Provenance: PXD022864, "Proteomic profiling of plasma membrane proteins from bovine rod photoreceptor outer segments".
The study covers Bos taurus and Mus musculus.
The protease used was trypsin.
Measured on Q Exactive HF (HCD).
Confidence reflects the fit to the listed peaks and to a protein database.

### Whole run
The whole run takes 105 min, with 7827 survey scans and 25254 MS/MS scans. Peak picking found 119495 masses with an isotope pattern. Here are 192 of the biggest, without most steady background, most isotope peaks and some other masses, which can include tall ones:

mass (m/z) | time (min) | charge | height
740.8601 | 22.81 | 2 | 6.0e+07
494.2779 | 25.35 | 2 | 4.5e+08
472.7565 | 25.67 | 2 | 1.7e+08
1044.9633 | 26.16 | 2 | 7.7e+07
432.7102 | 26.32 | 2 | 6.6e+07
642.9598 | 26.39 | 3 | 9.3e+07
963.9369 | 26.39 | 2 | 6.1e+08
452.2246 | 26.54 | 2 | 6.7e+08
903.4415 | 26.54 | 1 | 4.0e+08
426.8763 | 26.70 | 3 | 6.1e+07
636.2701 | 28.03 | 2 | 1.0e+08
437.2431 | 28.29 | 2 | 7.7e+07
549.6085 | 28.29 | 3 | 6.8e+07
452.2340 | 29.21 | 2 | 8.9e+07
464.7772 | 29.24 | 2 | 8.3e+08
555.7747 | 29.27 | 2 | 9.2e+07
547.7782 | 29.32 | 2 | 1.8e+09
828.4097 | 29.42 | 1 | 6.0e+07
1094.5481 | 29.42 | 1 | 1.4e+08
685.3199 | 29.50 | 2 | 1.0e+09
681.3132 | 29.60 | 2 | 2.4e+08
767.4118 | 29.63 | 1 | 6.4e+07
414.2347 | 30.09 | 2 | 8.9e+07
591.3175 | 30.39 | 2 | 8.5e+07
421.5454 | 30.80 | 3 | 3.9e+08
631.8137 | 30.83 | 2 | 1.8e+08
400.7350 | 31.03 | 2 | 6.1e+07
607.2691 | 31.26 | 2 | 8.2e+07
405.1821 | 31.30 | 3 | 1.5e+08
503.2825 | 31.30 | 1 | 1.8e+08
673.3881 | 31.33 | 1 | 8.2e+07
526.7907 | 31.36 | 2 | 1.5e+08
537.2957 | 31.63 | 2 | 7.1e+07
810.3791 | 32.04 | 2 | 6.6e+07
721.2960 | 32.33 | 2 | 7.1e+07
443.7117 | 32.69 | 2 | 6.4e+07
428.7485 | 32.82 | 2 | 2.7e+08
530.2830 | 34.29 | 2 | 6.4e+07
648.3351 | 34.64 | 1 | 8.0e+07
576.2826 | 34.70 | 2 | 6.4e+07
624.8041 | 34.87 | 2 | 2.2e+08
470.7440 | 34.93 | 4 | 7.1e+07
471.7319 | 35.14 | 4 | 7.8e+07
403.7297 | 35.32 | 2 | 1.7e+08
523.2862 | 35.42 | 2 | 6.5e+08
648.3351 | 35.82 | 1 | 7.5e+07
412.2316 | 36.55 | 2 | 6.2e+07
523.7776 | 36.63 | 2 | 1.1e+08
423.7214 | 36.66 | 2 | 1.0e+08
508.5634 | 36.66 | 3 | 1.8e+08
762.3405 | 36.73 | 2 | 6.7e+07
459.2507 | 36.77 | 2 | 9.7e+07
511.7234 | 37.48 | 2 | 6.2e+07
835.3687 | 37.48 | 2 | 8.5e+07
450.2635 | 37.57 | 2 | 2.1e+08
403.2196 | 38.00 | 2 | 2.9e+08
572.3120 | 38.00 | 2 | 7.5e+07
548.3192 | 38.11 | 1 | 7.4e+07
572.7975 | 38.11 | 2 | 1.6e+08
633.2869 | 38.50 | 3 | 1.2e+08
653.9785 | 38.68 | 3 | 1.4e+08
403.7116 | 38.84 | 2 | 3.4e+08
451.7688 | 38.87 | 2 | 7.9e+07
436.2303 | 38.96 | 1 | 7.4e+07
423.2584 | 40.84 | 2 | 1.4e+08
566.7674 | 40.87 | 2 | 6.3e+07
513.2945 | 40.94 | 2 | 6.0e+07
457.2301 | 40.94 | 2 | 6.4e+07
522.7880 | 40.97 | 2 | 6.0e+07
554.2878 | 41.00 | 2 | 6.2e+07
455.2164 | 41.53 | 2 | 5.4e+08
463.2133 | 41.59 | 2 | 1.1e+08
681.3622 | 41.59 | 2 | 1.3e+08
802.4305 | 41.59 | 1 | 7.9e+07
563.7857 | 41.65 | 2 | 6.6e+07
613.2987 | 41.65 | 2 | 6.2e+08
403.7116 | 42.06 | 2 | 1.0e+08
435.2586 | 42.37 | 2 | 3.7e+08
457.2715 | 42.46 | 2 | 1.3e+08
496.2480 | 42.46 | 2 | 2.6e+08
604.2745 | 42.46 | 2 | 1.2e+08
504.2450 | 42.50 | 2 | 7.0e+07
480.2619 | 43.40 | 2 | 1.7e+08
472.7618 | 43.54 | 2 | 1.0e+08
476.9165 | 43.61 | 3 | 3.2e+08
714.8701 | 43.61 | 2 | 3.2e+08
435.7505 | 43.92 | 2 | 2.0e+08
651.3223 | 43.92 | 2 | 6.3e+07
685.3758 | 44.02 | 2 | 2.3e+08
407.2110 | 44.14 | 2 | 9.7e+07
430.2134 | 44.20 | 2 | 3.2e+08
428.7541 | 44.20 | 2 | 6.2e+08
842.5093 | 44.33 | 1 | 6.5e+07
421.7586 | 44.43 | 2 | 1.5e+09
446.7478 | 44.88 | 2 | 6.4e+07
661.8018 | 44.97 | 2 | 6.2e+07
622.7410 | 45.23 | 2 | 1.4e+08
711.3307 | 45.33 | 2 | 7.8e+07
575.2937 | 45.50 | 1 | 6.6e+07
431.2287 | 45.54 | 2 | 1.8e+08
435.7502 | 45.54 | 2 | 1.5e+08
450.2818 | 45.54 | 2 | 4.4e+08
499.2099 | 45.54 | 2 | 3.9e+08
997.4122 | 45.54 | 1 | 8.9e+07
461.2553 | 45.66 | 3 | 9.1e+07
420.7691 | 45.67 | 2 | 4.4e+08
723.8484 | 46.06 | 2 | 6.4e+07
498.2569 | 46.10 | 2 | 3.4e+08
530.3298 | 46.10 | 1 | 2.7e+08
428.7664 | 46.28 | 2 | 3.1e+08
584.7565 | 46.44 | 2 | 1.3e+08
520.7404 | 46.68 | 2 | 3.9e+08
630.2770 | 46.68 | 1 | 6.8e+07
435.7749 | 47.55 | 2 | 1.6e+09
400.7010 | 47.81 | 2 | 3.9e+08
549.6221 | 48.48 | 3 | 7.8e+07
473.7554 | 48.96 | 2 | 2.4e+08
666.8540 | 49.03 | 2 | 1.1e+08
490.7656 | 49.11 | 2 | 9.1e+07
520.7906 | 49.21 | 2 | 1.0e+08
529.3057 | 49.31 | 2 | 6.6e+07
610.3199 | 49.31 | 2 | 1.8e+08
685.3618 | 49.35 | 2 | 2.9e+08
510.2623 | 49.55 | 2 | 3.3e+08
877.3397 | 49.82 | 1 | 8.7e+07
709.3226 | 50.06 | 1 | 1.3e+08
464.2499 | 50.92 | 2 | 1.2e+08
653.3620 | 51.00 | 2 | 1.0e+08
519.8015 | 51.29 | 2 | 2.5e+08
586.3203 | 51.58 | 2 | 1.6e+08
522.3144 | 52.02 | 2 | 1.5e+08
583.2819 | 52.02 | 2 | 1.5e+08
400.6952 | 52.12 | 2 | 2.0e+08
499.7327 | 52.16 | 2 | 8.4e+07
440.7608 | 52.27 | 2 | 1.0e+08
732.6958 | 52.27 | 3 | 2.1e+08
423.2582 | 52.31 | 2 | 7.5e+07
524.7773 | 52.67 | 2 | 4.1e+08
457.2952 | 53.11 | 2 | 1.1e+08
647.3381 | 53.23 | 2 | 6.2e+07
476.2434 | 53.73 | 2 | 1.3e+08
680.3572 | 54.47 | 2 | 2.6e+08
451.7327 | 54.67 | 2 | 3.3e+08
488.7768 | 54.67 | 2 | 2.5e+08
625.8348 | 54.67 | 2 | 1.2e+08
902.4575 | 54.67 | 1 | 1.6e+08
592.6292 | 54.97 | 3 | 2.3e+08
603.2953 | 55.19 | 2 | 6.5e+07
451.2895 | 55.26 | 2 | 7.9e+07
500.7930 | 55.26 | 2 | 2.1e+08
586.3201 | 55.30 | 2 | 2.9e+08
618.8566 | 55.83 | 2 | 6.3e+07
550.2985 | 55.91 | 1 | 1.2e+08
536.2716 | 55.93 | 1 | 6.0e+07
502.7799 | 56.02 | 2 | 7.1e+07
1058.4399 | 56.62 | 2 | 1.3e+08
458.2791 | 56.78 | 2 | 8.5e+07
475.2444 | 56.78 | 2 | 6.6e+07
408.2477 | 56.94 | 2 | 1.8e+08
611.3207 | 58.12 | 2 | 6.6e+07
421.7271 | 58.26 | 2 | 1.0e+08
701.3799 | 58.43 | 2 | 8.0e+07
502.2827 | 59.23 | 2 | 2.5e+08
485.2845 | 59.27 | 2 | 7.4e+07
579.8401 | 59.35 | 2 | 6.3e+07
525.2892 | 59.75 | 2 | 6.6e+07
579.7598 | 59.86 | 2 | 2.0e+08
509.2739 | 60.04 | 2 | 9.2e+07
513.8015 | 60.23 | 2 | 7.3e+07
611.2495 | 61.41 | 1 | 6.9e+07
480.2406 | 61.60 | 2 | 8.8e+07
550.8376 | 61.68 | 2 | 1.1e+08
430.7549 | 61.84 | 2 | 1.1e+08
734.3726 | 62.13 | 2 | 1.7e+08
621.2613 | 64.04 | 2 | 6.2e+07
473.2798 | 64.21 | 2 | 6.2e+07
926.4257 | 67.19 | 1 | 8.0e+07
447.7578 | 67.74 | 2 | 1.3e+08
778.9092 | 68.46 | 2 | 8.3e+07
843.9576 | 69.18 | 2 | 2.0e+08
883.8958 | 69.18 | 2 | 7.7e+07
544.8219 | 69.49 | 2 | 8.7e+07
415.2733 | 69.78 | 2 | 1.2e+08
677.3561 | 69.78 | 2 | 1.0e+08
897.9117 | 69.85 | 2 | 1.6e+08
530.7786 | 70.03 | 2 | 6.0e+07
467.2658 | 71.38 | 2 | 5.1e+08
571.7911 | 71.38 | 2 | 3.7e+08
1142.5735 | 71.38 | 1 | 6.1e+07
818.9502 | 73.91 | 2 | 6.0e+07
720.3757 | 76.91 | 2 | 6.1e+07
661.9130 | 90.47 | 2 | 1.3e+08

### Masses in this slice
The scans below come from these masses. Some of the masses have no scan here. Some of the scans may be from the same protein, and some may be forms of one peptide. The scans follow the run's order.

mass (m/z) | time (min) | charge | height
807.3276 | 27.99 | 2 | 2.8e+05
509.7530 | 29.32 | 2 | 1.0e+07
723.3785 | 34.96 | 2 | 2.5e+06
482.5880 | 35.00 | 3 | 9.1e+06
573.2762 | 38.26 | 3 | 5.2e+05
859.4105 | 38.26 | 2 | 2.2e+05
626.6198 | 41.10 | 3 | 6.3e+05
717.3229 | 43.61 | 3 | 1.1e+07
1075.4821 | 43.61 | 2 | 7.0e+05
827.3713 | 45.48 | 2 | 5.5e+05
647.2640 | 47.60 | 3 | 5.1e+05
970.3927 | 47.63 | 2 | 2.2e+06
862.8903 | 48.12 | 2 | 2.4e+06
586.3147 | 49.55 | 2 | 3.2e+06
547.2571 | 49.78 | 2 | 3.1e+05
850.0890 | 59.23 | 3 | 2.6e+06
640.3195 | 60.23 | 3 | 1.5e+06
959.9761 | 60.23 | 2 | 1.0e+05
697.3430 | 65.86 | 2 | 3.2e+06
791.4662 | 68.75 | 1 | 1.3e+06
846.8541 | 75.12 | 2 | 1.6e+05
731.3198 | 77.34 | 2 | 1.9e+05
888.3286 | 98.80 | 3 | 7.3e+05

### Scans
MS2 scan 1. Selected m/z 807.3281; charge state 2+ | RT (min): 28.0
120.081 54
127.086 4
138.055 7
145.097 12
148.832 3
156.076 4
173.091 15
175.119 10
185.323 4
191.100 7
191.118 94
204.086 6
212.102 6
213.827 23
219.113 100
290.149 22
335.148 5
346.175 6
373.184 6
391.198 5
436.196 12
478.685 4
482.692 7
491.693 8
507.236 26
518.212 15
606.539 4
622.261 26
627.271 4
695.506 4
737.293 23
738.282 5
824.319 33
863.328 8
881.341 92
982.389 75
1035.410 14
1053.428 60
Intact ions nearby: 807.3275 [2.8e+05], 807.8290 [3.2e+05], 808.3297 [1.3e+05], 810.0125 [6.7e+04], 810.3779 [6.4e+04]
Peptide call: PSGDAFASGSDDATC(+57.02)R [confident, 99%]
Peaks accounted for:
120.081  imm. F
175.119  y1
290.149  int AFA
335.148  y2
436.196  y3
507.236  y4
622.261  y5
737.293  y6
824.319  y7
863.328  y8-18
881.341  y8

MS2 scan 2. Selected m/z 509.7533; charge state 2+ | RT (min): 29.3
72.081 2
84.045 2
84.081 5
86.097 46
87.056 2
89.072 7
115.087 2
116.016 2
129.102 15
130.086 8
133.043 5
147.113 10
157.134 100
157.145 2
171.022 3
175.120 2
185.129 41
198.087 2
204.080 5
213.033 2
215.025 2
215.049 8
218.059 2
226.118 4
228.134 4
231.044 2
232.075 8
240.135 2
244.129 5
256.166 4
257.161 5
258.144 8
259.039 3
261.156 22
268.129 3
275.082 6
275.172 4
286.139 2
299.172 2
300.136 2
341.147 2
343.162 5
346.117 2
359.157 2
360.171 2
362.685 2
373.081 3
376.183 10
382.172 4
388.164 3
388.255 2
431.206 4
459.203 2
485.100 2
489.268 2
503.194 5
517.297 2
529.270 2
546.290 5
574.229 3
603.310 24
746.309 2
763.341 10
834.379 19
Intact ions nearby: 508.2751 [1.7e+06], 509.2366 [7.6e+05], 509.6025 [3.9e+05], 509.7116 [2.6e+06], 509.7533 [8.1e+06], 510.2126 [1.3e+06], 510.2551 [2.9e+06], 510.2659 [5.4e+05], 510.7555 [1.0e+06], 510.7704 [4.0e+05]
Peptide call: AIAC(+57.02)GGLDNK [confident, 99%]
Peaks accounted for:
84.081  imm. K-17
86.097  imm. L/I
87.056  imm. N
129.102  y1-18
130.086  y1-17
133.043  imm. C(cam)
147.113  y1
157.134  a2
185.129  b2
204.080  int AC(+57.02)-28
218.059  int C(+57.02)G
228.134  int GGL
232.075  int AC(+57.02)
244.129  y2-17
256.166  b3
261.156  y2
275.082  int C(+57.02)GG
286.139  int GLD
343.162  int LDN
346.117  int AC(+57.02)GG
359.157  y3-17
376.183  y3
382.172  y7^2+
388.164  int C(+57.02)GGL
489.268  y4
546.290  y5
603.310  y6
746.309  y7-17
763.341  y7
834.379  y8

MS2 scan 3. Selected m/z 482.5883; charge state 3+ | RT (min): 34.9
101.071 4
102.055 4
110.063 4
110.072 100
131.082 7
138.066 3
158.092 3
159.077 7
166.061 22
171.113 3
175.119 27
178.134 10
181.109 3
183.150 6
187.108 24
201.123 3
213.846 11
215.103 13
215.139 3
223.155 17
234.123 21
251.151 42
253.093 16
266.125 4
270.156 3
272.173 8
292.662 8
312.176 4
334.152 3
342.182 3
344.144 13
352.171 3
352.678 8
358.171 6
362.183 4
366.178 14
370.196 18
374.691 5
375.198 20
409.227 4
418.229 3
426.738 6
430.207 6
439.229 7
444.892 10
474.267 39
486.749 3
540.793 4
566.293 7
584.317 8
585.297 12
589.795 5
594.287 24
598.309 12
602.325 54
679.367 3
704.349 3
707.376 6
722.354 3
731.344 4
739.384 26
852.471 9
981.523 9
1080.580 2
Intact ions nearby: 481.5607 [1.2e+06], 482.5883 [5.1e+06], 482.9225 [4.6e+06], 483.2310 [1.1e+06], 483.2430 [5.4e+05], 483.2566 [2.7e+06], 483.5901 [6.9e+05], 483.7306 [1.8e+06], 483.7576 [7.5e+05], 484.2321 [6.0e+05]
Peptide call: LHDVELHQVAER [confident, 99%]
Peaks accounted for:
101.071  imm. Q
102.055  imm. E
110.072  imm. H
158.092  y1-17
171.113  int VA
175.119  y1
187.108  int DV-28
215.103  int DV
223.155  a2
251.151  b2
253.093  int HD
266.125  int HQ
292.662  y5-18^2+
344.144  int DVE
358.171  y3-17
366.178  b3
370.196  y6^2+
375.198  y3
418.229  y7-17^2+
426.738  y7^2+
444.892  y11^3+
474.267  y4
486.749  b8^2+
540.793  y9^2+
566.293  a5
584.317  y5-18
585.297  y5-17
589.795  y10-17^2+
594.287  b5
598.309  y10^2+
602.325  y5
707.376  b6
722.354  y6-17
739.384  y6
852.471  y7
1080.580  y9

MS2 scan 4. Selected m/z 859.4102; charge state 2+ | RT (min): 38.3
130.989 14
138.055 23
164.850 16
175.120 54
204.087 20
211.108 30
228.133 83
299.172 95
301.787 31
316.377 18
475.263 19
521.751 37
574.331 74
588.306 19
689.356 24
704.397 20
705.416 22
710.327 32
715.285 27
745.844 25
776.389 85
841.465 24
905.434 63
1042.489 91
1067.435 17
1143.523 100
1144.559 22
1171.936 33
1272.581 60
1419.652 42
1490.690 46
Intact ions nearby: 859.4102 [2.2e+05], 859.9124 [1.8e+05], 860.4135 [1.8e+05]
Peptide call: VQAFETHESDVNSVR [confident, 99%]
Peaks accounted for:
175.120  y1
211.108  b2-17
228.133  b2
299.172  b3
475.263  y4
521.751  y9^2+
574.331  y5
689.356  y6
710.327  y12^2+
745.844  y13^2+
776.389  y7
905.434  y8
1042.489  y9
1272.581  y11
1419.652  y12
1490.690  y13

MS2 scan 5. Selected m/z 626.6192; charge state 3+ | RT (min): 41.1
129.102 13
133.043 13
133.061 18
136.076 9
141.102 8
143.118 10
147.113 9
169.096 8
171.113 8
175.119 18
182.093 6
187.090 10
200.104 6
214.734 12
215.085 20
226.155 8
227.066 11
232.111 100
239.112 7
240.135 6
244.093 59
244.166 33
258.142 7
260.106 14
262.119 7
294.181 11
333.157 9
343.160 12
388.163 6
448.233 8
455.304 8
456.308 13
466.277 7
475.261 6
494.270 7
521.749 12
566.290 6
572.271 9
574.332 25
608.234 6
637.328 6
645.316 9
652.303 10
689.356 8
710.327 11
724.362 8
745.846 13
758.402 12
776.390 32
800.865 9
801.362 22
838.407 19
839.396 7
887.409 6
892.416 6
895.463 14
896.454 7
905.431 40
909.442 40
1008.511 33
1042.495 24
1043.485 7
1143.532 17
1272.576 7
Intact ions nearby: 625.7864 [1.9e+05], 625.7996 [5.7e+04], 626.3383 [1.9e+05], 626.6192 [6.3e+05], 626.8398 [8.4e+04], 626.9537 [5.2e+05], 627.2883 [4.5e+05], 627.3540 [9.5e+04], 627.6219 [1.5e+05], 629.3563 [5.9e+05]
Compared with scan 4, the neutral mass is about 160.03 Da heavier. The peaks in common include that scan's y6, y7, y8, y9, y9^2+, y11, y12^2+ and y13^2+. Moved by the same mass: that scan's b2 to 388.163 (b3 here).
Peptide call: C(+57.02)VQAFETHESDVNSVR [confident, 99%]
Peaks accounted for:
133.043  a1
175.119  y1
200.104  int QA
232.111  a2
239.112  int TH
260.106  b2
388.163  b3
475.261  y4
521.749  y9^2+
572.271  y10^2+
574.332  y5
689.356  y6
710.327  y12^2+
745.846  y13^2+
776.390  y7
800.865  y14-18^2+
801.362  y14-17^2+
887.409  y8-18
905.431  y8
1042.495  y9
1143.532  y10
1272.576  y11

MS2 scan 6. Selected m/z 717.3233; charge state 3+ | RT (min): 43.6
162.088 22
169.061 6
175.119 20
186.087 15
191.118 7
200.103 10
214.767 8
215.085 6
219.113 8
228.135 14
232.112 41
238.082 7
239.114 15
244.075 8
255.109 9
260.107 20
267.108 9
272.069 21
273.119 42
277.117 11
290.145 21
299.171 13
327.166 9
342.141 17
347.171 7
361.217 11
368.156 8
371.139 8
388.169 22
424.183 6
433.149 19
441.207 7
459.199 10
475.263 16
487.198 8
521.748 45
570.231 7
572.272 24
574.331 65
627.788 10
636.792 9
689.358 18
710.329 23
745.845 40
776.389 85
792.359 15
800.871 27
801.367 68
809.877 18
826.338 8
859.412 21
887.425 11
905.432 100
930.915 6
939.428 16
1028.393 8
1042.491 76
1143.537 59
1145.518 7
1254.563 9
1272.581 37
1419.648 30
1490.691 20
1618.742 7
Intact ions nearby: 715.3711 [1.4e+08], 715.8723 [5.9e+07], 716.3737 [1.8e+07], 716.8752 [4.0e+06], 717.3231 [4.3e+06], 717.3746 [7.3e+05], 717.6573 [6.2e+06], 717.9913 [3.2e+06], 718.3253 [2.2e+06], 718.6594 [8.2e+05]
Relative to scan 5, the neutral mass is about 272.11 Da heavier. Recurring here: scan 5's y8, y9, y9^2+, y10, y10^2+, y11, y12^2+ and y13^2+.
Peptide call: SGQC(+57.02)VQAFETHESDVNSVR [confident, 99%]
Peaks accounted for:
175.119  y1
186.087  int GQ
191.118  int AF-28
200.103  int QA
219.113  int AF
228.135  int VQ
232.112  int C(+57.02)V-28
239.114  int TH
255.109  b3-18
260.107  int C(+57.02)V
267.108  int HE
273.119  b3
277.117  int FE
299.171  int VQA
347.171  int QAF
361.217  y3
368.156  int ETH
433.149  b4
459.199  int C(+57.02)VQA
475.263  y4
521.748  y9^2+
572.272  y10^2+
574.331  y5
627.788  y11-18^2+
636.792  y11^2+
689.358  y6
710.329  y12^2+
745.845  y13^2+
776.389  y7
800.871  y14-18^2+
801.367  y14-17^2+
809.877  y14^2+
859.412  y15^2+
887.425  y8-18
905.432  y8
930.915  y16-17^2+
939.428  y16^2+
1042.491  y9
1143.537  y10
1254.563  y11-18
1272.581  y11
1419.648  y12
1490.691  y13
1618.742  y14

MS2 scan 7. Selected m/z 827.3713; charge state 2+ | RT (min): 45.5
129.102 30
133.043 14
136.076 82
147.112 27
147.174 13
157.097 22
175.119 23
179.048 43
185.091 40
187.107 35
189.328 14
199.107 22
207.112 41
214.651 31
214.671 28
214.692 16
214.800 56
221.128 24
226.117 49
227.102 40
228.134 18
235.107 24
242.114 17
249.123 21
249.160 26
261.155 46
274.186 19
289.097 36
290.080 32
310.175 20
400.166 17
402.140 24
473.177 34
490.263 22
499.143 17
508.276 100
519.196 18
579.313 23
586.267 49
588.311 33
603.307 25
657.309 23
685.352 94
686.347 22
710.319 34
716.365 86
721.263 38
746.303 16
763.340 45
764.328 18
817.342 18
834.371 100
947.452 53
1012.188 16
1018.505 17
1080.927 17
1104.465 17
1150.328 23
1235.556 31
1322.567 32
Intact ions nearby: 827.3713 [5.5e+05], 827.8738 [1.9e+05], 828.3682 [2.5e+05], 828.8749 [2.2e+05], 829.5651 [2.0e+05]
Compared with scan 2, this peptide measures about 635.24 Da heavier. Shared peaks include scan 2's y1, y2, y6, y7 and y8.
Peptide call: YAPSGC(+57.02)AIAC(+57.02)GGLDNK [confident, 99%]
Peaks accounted for:
129.102  y1-18
133.043  imm. C(cam)
136.076  imm. Y
147.112  y1
207.112  a2
228.134  int GGL
235.107  b2
242.114  int PSG
261.155  y2
289.097  int GC(+57.02)A
402.140  int PSGC(+57.02)
473.177  int PSGC(+57.02)A
586.267  int PSGC(+57.02)AI
603.307  y6
710.319  y14^2+
746.303  y7-17
763.340  y7
817.342  y8-17
834.371  y8
947.452  y9
1018.505  y10
1235.556  y12
1322.567  y13

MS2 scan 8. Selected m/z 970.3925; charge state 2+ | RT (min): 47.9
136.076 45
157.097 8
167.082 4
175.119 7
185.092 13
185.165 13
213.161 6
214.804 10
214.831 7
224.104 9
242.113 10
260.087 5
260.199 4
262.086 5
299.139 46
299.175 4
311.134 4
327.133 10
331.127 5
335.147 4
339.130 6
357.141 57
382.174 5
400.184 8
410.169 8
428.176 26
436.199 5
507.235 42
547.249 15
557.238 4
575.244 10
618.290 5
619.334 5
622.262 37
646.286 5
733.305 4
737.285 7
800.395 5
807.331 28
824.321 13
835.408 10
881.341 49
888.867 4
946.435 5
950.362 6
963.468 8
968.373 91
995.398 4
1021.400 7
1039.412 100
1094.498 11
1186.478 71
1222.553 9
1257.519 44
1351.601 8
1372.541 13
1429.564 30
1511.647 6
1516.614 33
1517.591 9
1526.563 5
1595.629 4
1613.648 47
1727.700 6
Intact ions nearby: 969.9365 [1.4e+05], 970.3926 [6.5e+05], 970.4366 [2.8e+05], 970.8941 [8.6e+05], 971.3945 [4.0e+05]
Compared with scan 1, this peptide measures about 326.13 Da heavier. Shared peaks include scan 1's y1, y2, y3, y4, y5, y6, y7 and y8.
Peptide call: YYPSGDAFASGSDDATC(+57.02)R [confident, 99%]
Peaks accounted for:
136.076  imm. Y
157.097  int PS-28
167.082  int PS-18
175.119  y1
185.092  int PS
224.104  int PSG-18
242.113  int PSG
260.087  int SGD
262.086  int TC(+57.02)
299.139  a2
327.133  b2
331.127  int SGDA
335.147  y2
357.141  int PSGD
428.176  int PSGDA
436.199  y3
507.235  y4
575.244  int PSGDAF
622.262  y5
737.285  y6
807.331  y16^2+
824.321  y7
881.341  y8
888.867  y17^2+
950.362  y9-18
968.373  y9
1021.400  y10-18
1039.412  y10
1186.478  y11
1257.519  y12
1372.541  y13
1429.564  y14
1516.614  y15
1595.629  y16-18
1613.648  y16

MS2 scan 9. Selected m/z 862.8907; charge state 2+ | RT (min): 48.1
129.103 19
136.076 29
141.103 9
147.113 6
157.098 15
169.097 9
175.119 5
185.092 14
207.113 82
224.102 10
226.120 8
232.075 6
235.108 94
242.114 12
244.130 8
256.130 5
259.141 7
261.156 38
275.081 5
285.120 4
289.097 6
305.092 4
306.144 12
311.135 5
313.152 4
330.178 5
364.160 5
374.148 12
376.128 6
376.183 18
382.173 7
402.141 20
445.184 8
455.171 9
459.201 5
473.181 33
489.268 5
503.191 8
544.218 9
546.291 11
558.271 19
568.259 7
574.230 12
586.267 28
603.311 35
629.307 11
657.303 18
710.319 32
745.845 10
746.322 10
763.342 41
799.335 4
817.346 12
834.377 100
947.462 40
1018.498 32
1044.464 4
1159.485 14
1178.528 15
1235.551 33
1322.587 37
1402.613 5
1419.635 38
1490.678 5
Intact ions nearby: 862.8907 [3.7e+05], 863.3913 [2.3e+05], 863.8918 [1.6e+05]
Against scan 7, this peptide measures about 71.04 Da heavier. Shared peaks include scan 7's y6, y7, y8, y9, y10, y12, y13 and y14^2+. Moved by the same mass: scan 7's b2 to 306.144 (b3 here).
Peptide call: AYAPSGC(+57.02)AIAC(+57.02)GGLDNK [confident, 99%]
Peaks accounted for:
129.103  y1-18
136.076  imm. Y
141.103  int AP-28
147.113  y1
157.098  int PS-28
169.097  int AP
185.092  int PS
207.113  a2
224.102  int PSG-18
232.075  int C(+57.02)A
235.108  b2
242.114  int PSG
244.130  y2-17
256.130  int APS
261.156  y2
275.081  int C(+57.02)GG
289.097  int GC(+57.02)A
305.092  int SGC(+57.02)
306.144  b3
313.152  int APSG
376.128  int SGC(+57.02)A
376.183  y3
473.181  int PSGC(+57.02)A
489.268  y4
546.291  y5
586.267  int PSGC(+57.02)AI
603.311  y6
710.319  y14^2+
745.845  y15^2+
763.342  y7
817.346  y8-17
834.377  y8
947.462  y9
1018.498  y10
1178.528  y11
1235.551  y12
1322.587  y13
1402.613  y14-17
1419.635  y14
1490.678  y15

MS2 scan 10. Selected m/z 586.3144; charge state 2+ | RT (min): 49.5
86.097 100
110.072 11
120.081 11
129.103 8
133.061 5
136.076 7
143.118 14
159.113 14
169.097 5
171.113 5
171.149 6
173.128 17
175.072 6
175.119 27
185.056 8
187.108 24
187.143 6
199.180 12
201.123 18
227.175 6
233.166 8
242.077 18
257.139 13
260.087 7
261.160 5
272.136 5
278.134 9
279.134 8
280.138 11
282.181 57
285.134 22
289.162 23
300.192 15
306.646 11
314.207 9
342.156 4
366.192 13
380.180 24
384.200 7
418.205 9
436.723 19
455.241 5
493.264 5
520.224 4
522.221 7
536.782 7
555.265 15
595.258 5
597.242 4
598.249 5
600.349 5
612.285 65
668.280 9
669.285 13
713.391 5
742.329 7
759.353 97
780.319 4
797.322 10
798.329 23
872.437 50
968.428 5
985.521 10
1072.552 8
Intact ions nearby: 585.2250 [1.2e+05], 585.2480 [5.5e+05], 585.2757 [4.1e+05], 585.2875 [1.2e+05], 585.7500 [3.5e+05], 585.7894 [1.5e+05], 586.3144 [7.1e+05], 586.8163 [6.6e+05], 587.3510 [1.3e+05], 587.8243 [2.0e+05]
Peptide call: VSILFGHENR [confident, 99%]
Peaks accounted for:
86.097  imm. L/I
110.072  imm. H
120.081  imm. F
159.113  a2
169.097  b2-18
173.128  int SI-28
175.119  y1
187.108  b2
199.180  int IL-28
201.123  int SI
227.175  int IL
233.166  int LF-28
261.160  int LF
272.136  y2-17
282.181  b3-18
289.162  y2
300.192  b3
306.646  y5^2+
314.207  int SIL
342.156  int FGH
380.180  y6^2+
418.205  y3
436.723  y7^2+
455.241  int LFGH
493.264  y8^2+
536.782  y9^2+
555.265  y4
595.258  y5-17
612.285  y5
742.329  y6-17
759.353  y6
872.437  y7
985.521  y8
1072.552  y9

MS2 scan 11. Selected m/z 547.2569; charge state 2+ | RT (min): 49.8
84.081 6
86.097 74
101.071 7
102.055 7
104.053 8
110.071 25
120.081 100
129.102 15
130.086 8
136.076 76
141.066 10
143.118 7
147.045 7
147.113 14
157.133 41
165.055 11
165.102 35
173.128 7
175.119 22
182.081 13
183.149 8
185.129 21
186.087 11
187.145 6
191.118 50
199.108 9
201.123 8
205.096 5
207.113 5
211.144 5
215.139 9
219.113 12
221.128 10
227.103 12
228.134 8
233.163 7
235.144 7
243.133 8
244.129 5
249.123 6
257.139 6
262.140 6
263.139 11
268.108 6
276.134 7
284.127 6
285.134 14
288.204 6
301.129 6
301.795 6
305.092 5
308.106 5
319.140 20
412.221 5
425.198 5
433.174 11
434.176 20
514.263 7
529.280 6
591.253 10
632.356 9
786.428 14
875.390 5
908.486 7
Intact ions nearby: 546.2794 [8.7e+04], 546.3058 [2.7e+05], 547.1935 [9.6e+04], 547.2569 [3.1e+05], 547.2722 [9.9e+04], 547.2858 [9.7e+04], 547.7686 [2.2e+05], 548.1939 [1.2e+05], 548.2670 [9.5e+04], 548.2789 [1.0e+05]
Peptide call: AFGNLGNTHY [likely, 70%]
Peaks accounted for:
86.097  imm. L/I
110.071  imm. H
120.081  imm. F
136.076  imm. Y
182.081  y1
191.118  a2
205.096  int FG
219.113  b2
228.134  int NL
276.134  b3
301.129  y2-18
319.140  y2
591.253  y5

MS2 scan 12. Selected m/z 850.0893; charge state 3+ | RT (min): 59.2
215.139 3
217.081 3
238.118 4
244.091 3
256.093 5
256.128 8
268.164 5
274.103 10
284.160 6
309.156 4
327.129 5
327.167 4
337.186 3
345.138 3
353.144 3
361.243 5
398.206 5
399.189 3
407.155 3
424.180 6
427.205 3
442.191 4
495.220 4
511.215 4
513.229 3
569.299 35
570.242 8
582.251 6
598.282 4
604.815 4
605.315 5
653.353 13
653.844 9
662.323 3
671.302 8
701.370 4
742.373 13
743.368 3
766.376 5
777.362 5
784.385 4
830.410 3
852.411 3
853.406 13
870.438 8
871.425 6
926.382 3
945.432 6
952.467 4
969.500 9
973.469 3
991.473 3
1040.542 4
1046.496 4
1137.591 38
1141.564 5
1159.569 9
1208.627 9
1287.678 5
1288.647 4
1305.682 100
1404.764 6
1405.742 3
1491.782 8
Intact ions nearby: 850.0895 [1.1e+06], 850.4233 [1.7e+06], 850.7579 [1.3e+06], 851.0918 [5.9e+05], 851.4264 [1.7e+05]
Peptide call: GDTPASAAGDTLSVPAPAVQHEDTIK [confident, 99%]
Peaks accounted for:
215.139  int TL
217.081  int DT
238.118  int PAS-18
244.091  int AGD
256.093  b3-18
256.128  int PAS
268.164  int VPA
274.103  b3
284.160  int SVP
327.167  int PASA
337.186  int PAPA
345.138  int AGDT
353.144  b4-18
361.243  y3
398.206  int PASAA
424.180  b5-18
427.205  y7-17^2+
442.191  b5
511.215  b6-18
569.299  y10^2+
582.251  b7-18
604.815  y11^2+
605.315  y5
662.323  int PAVQHE
671.302  b8
742.373  y6
853.406  y7-17
870.438  y7
926.382  b11-18
952.467  y8-17
969.500  y8
1040.542  y9
1137.591  y10
1208.627  y11
1287.678  y12-18
1288.647  y12-17
1305.682  y12
1404.764  y13
1491.782  y14

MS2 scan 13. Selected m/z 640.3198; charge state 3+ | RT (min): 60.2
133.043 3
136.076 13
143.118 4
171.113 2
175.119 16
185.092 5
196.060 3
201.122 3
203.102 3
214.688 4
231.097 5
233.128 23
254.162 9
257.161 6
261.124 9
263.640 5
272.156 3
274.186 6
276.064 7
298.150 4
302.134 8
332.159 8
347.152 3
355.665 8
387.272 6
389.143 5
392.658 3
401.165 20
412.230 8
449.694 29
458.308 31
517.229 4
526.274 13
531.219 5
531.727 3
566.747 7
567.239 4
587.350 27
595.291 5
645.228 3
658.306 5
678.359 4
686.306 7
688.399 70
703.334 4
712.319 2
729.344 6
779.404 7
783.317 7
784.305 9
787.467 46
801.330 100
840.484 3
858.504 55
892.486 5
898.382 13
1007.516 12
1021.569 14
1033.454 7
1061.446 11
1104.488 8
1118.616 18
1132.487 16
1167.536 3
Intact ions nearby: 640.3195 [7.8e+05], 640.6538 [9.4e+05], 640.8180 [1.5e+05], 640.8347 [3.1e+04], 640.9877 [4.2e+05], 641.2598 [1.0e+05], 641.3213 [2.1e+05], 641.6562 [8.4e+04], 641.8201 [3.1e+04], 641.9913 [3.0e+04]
Peptide call: RPSANC(+57.02)DPYAVTEAIVR [confident, 99%]
Peaks accounted for:
133.043  imm. C(cam)
136.076  imm. Y
143.118  int AV-28
171.113  int AV
175.119  y1
185.092  int PS
201.122  int VT
203.102  int TE-28
231.097  int TE
233.128  int PY-28
254.162  b2
257.161  y2-17
261.124  int PY
263.640  b5^2+
274.186  y2
276.064  int C(+57.02)D
302.134  int TEA
332.159  int PYA
387.272  y3
392.658  b7-17^2+
401.165  b7^2+
412.230  b4
449.694  b8^2+
458.308  y4
526.274  b5
566.747  b10^2+
587.350  y5
645.228  int PSANC(+57.02)D
658.306  a6
686.306  b6
688.399  y6
783.317  b7-18
784.305  b7-17
787.467  y7
801.330  b7
840.484  y8-18
858.504  y8
898.382  b8
1021.569  y9
1033.454  a9
1061.446  b9
1104.488  a10
1118.616  y10
1132.487  b10

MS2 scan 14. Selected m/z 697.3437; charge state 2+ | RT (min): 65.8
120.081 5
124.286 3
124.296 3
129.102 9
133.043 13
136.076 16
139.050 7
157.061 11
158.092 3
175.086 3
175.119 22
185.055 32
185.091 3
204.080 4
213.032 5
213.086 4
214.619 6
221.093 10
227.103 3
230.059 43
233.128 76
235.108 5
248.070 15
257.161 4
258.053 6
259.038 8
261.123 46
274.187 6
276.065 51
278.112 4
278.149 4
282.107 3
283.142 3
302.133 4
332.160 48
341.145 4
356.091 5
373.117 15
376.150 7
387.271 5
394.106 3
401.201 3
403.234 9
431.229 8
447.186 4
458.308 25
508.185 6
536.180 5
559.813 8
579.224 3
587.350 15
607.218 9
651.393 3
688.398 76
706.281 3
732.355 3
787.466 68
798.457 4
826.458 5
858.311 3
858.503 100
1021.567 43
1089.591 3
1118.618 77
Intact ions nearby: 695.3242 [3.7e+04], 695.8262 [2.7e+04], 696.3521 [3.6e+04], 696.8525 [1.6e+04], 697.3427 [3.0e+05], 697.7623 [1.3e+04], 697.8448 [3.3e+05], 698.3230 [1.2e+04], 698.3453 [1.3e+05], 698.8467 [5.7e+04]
Compared with scan 13, this peptide measures about 525.26 Da lighter. Recurring here: that scan's y3, y4, y5, y6, y7, y8, y9 and y10. Moved by the same mass: that scan's b7 to 276.065 (b2 here), b8 to 373.117 (b3 here), b9 to 536.180 (b4 here), b10 to 607.218 (b5 here).
Peptide call: C(+57.02)DPYAVTEAIVR [confident, 99%]
Peaks accounted for:
133.043  a1
136.076  imm. Y
158.092  y1-17
175.119  y1
185.091  int DP-28
213.086  int DP
233.128  int PY-28
235.108  int YA
248.070  a2
257.161  y2-17
258.053  b2-18
261.123  int PY
274.187  y2
276.065  b2
302.133  int TEA
332.160  int PYA
373.117  b3
376.150  int DPY
387.271  y3
401.201  int AVTE
431.229  int PYAV
447.186  int DPYA
458.308  y4
508.185  a4
536.180  b4
559.813  y10^2+
579.224  a5
587.350  y5
607.218  b5
688.398  y6
706.281  b6
787.466  y7
858.503  y8
1021.567  y9
1118.618  y10

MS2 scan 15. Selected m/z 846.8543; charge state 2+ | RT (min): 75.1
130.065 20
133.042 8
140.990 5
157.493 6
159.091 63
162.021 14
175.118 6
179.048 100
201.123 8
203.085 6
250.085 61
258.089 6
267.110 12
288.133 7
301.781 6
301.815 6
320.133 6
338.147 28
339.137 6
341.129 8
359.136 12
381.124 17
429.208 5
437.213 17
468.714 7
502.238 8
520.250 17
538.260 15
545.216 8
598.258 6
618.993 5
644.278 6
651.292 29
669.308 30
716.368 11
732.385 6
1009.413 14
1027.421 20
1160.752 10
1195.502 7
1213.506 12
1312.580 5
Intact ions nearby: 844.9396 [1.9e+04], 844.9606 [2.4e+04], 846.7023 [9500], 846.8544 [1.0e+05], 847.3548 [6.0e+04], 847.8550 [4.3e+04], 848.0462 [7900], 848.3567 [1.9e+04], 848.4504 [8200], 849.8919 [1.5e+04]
Peptide call: EHAVTMPC(+57.02)TWVMAC(+57.02) [confident, 99%]
Peaks accounted for:
133.042  imm. C(cam)
159.091  imm. W
179.048  y1
201.123  int VT
203.085  int MA
250.085  y2
258.089  int PC(+57.02)
267.110  b2
288.133  int TW
320.133  b3-18
338.147  b3
341.129  int PC(+57.02)T-18
359.136  int PC(+57.02)T
381.124  y3
437.213  b4
520.250  b5-18
538.260  b5
545.216  int PC(+57.02)TW
598.258  b10-18^2+
651.292  b6-18
669.308  b6
1009.413  b9-18
1027.421  b9
1195.502  b10-18
1213.506  b10
1312.580  b11

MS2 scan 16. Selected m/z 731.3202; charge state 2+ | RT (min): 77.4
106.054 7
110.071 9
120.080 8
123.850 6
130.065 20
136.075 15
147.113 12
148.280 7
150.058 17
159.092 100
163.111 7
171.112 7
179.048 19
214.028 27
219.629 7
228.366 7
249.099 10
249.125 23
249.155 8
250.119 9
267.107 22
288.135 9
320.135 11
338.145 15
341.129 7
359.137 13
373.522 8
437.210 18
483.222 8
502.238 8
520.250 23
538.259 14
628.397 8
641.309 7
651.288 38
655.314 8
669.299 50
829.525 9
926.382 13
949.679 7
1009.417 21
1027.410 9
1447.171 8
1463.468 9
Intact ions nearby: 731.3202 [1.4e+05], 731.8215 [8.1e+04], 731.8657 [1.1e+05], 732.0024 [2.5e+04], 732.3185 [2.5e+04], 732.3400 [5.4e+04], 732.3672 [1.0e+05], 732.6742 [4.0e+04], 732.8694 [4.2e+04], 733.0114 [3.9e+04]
Against scan 15, the neutral mass is about 231.07 Da lighter. The peaks in common include scan 15's b2, b3, b4, b5 and b6. Shifted by that mass: scan 15's y3 to 150.058 (y1 here).
Peptide call: EHAVTMPC(+57.02)TWVM [confident, 99%]
Peaks accounted for:
110.071  imm. H
150.058  y1
159.092  imm. W
171.112  int AV
249.099  b2-18
249.125  y2
267.107  b2
288.135  int TW
320.135  b3-18
338.145  b3
341.129  int PC(+57.02)T-18
359.137  int PC(+57.02)T
437.210  b4
520.250  b5-18
538.259  b5
641.309  a6
651.288  b6-18
669.299  b6
926.382  b8
1009.417  b9-18

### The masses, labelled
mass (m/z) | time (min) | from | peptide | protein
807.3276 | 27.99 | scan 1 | PSGDAFASGSDDATC(+57.02)R | Gnb5
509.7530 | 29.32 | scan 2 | AIAC(+57.02)GGLDNK | Gnb5
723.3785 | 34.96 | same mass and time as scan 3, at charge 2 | LHDVELHQVAER | Gnb5
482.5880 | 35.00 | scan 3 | LHDVELHQVAER | Gnb5
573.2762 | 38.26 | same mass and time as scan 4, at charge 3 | VQAFETHESDVNSVR | Gnb5
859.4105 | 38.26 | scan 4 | VQAFETHESDVNSVR | Gnb5
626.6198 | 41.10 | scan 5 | C(+57.02)VQAFETHESDVNSVR | Gnb5
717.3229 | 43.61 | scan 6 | SGQC(+57.02)VQAFETHESDVNSVR | Gnb5
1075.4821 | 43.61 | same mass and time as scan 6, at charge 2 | SGQC(+57.02)VQAFETHESDVNSVR | Gnb5
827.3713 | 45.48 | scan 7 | YAPSGC(+57.02)AIAC(+57.02)GGLDNK | Gnb5
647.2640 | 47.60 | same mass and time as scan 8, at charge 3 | YYPSGDAFASGSDDATC(+57.02)R | Gnb5
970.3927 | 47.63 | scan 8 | YYPSGDAFASGSDDATC(+57.02)R | Gnb5
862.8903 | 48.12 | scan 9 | AYAPSGC(+57.02)AIAC(+57.02)GGLDNK | Gnb5
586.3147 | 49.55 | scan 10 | VSILFGHENR | Gnb5
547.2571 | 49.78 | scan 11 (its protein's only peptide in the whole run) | AFGNLGNTHY (uncertain) | Gpsm2, if the peptide is right (rests on one peptide)
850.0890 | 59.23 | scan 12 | GDTPASAAGDTLSVPAPAVQHEDTIK | a variant or close relative of Immt
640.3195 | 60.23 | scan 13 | RPSANC(+57.02)DPYAVTEAIVR | Glul
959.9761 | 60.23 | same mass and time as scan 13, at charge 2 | RPSANC(+57.02)DPYAVTEAIVR | Glul
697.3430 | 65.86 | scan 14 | C(+57.02)DPYAVTEAIVR | Glul
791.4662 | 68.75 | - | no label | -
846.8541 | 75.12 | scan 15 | EHAVTMPC(+57.02)TWVMAC(+57.02) | Gnb5
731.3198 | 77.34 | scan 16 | EHAVTMPC(+57.02)TWVM | Gnb5
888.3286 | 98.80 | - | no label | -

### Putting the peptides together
- Scans 1, 2, 3, 4, 5, 6, 7, 8, 9, 10, 15 and 16: 12 peptides of Guanine nucleotide-binding protein subunit beta-5 (Gnb5, P62881). These scans cover residues 75-86, 140-170, 270-306 and 360-369 of its 395 residues.
- Scans 13 and 14: 2 peptides of Glutamine synthetase (Glul, P15105). These scans cover residues 341-357 of its 373 residues.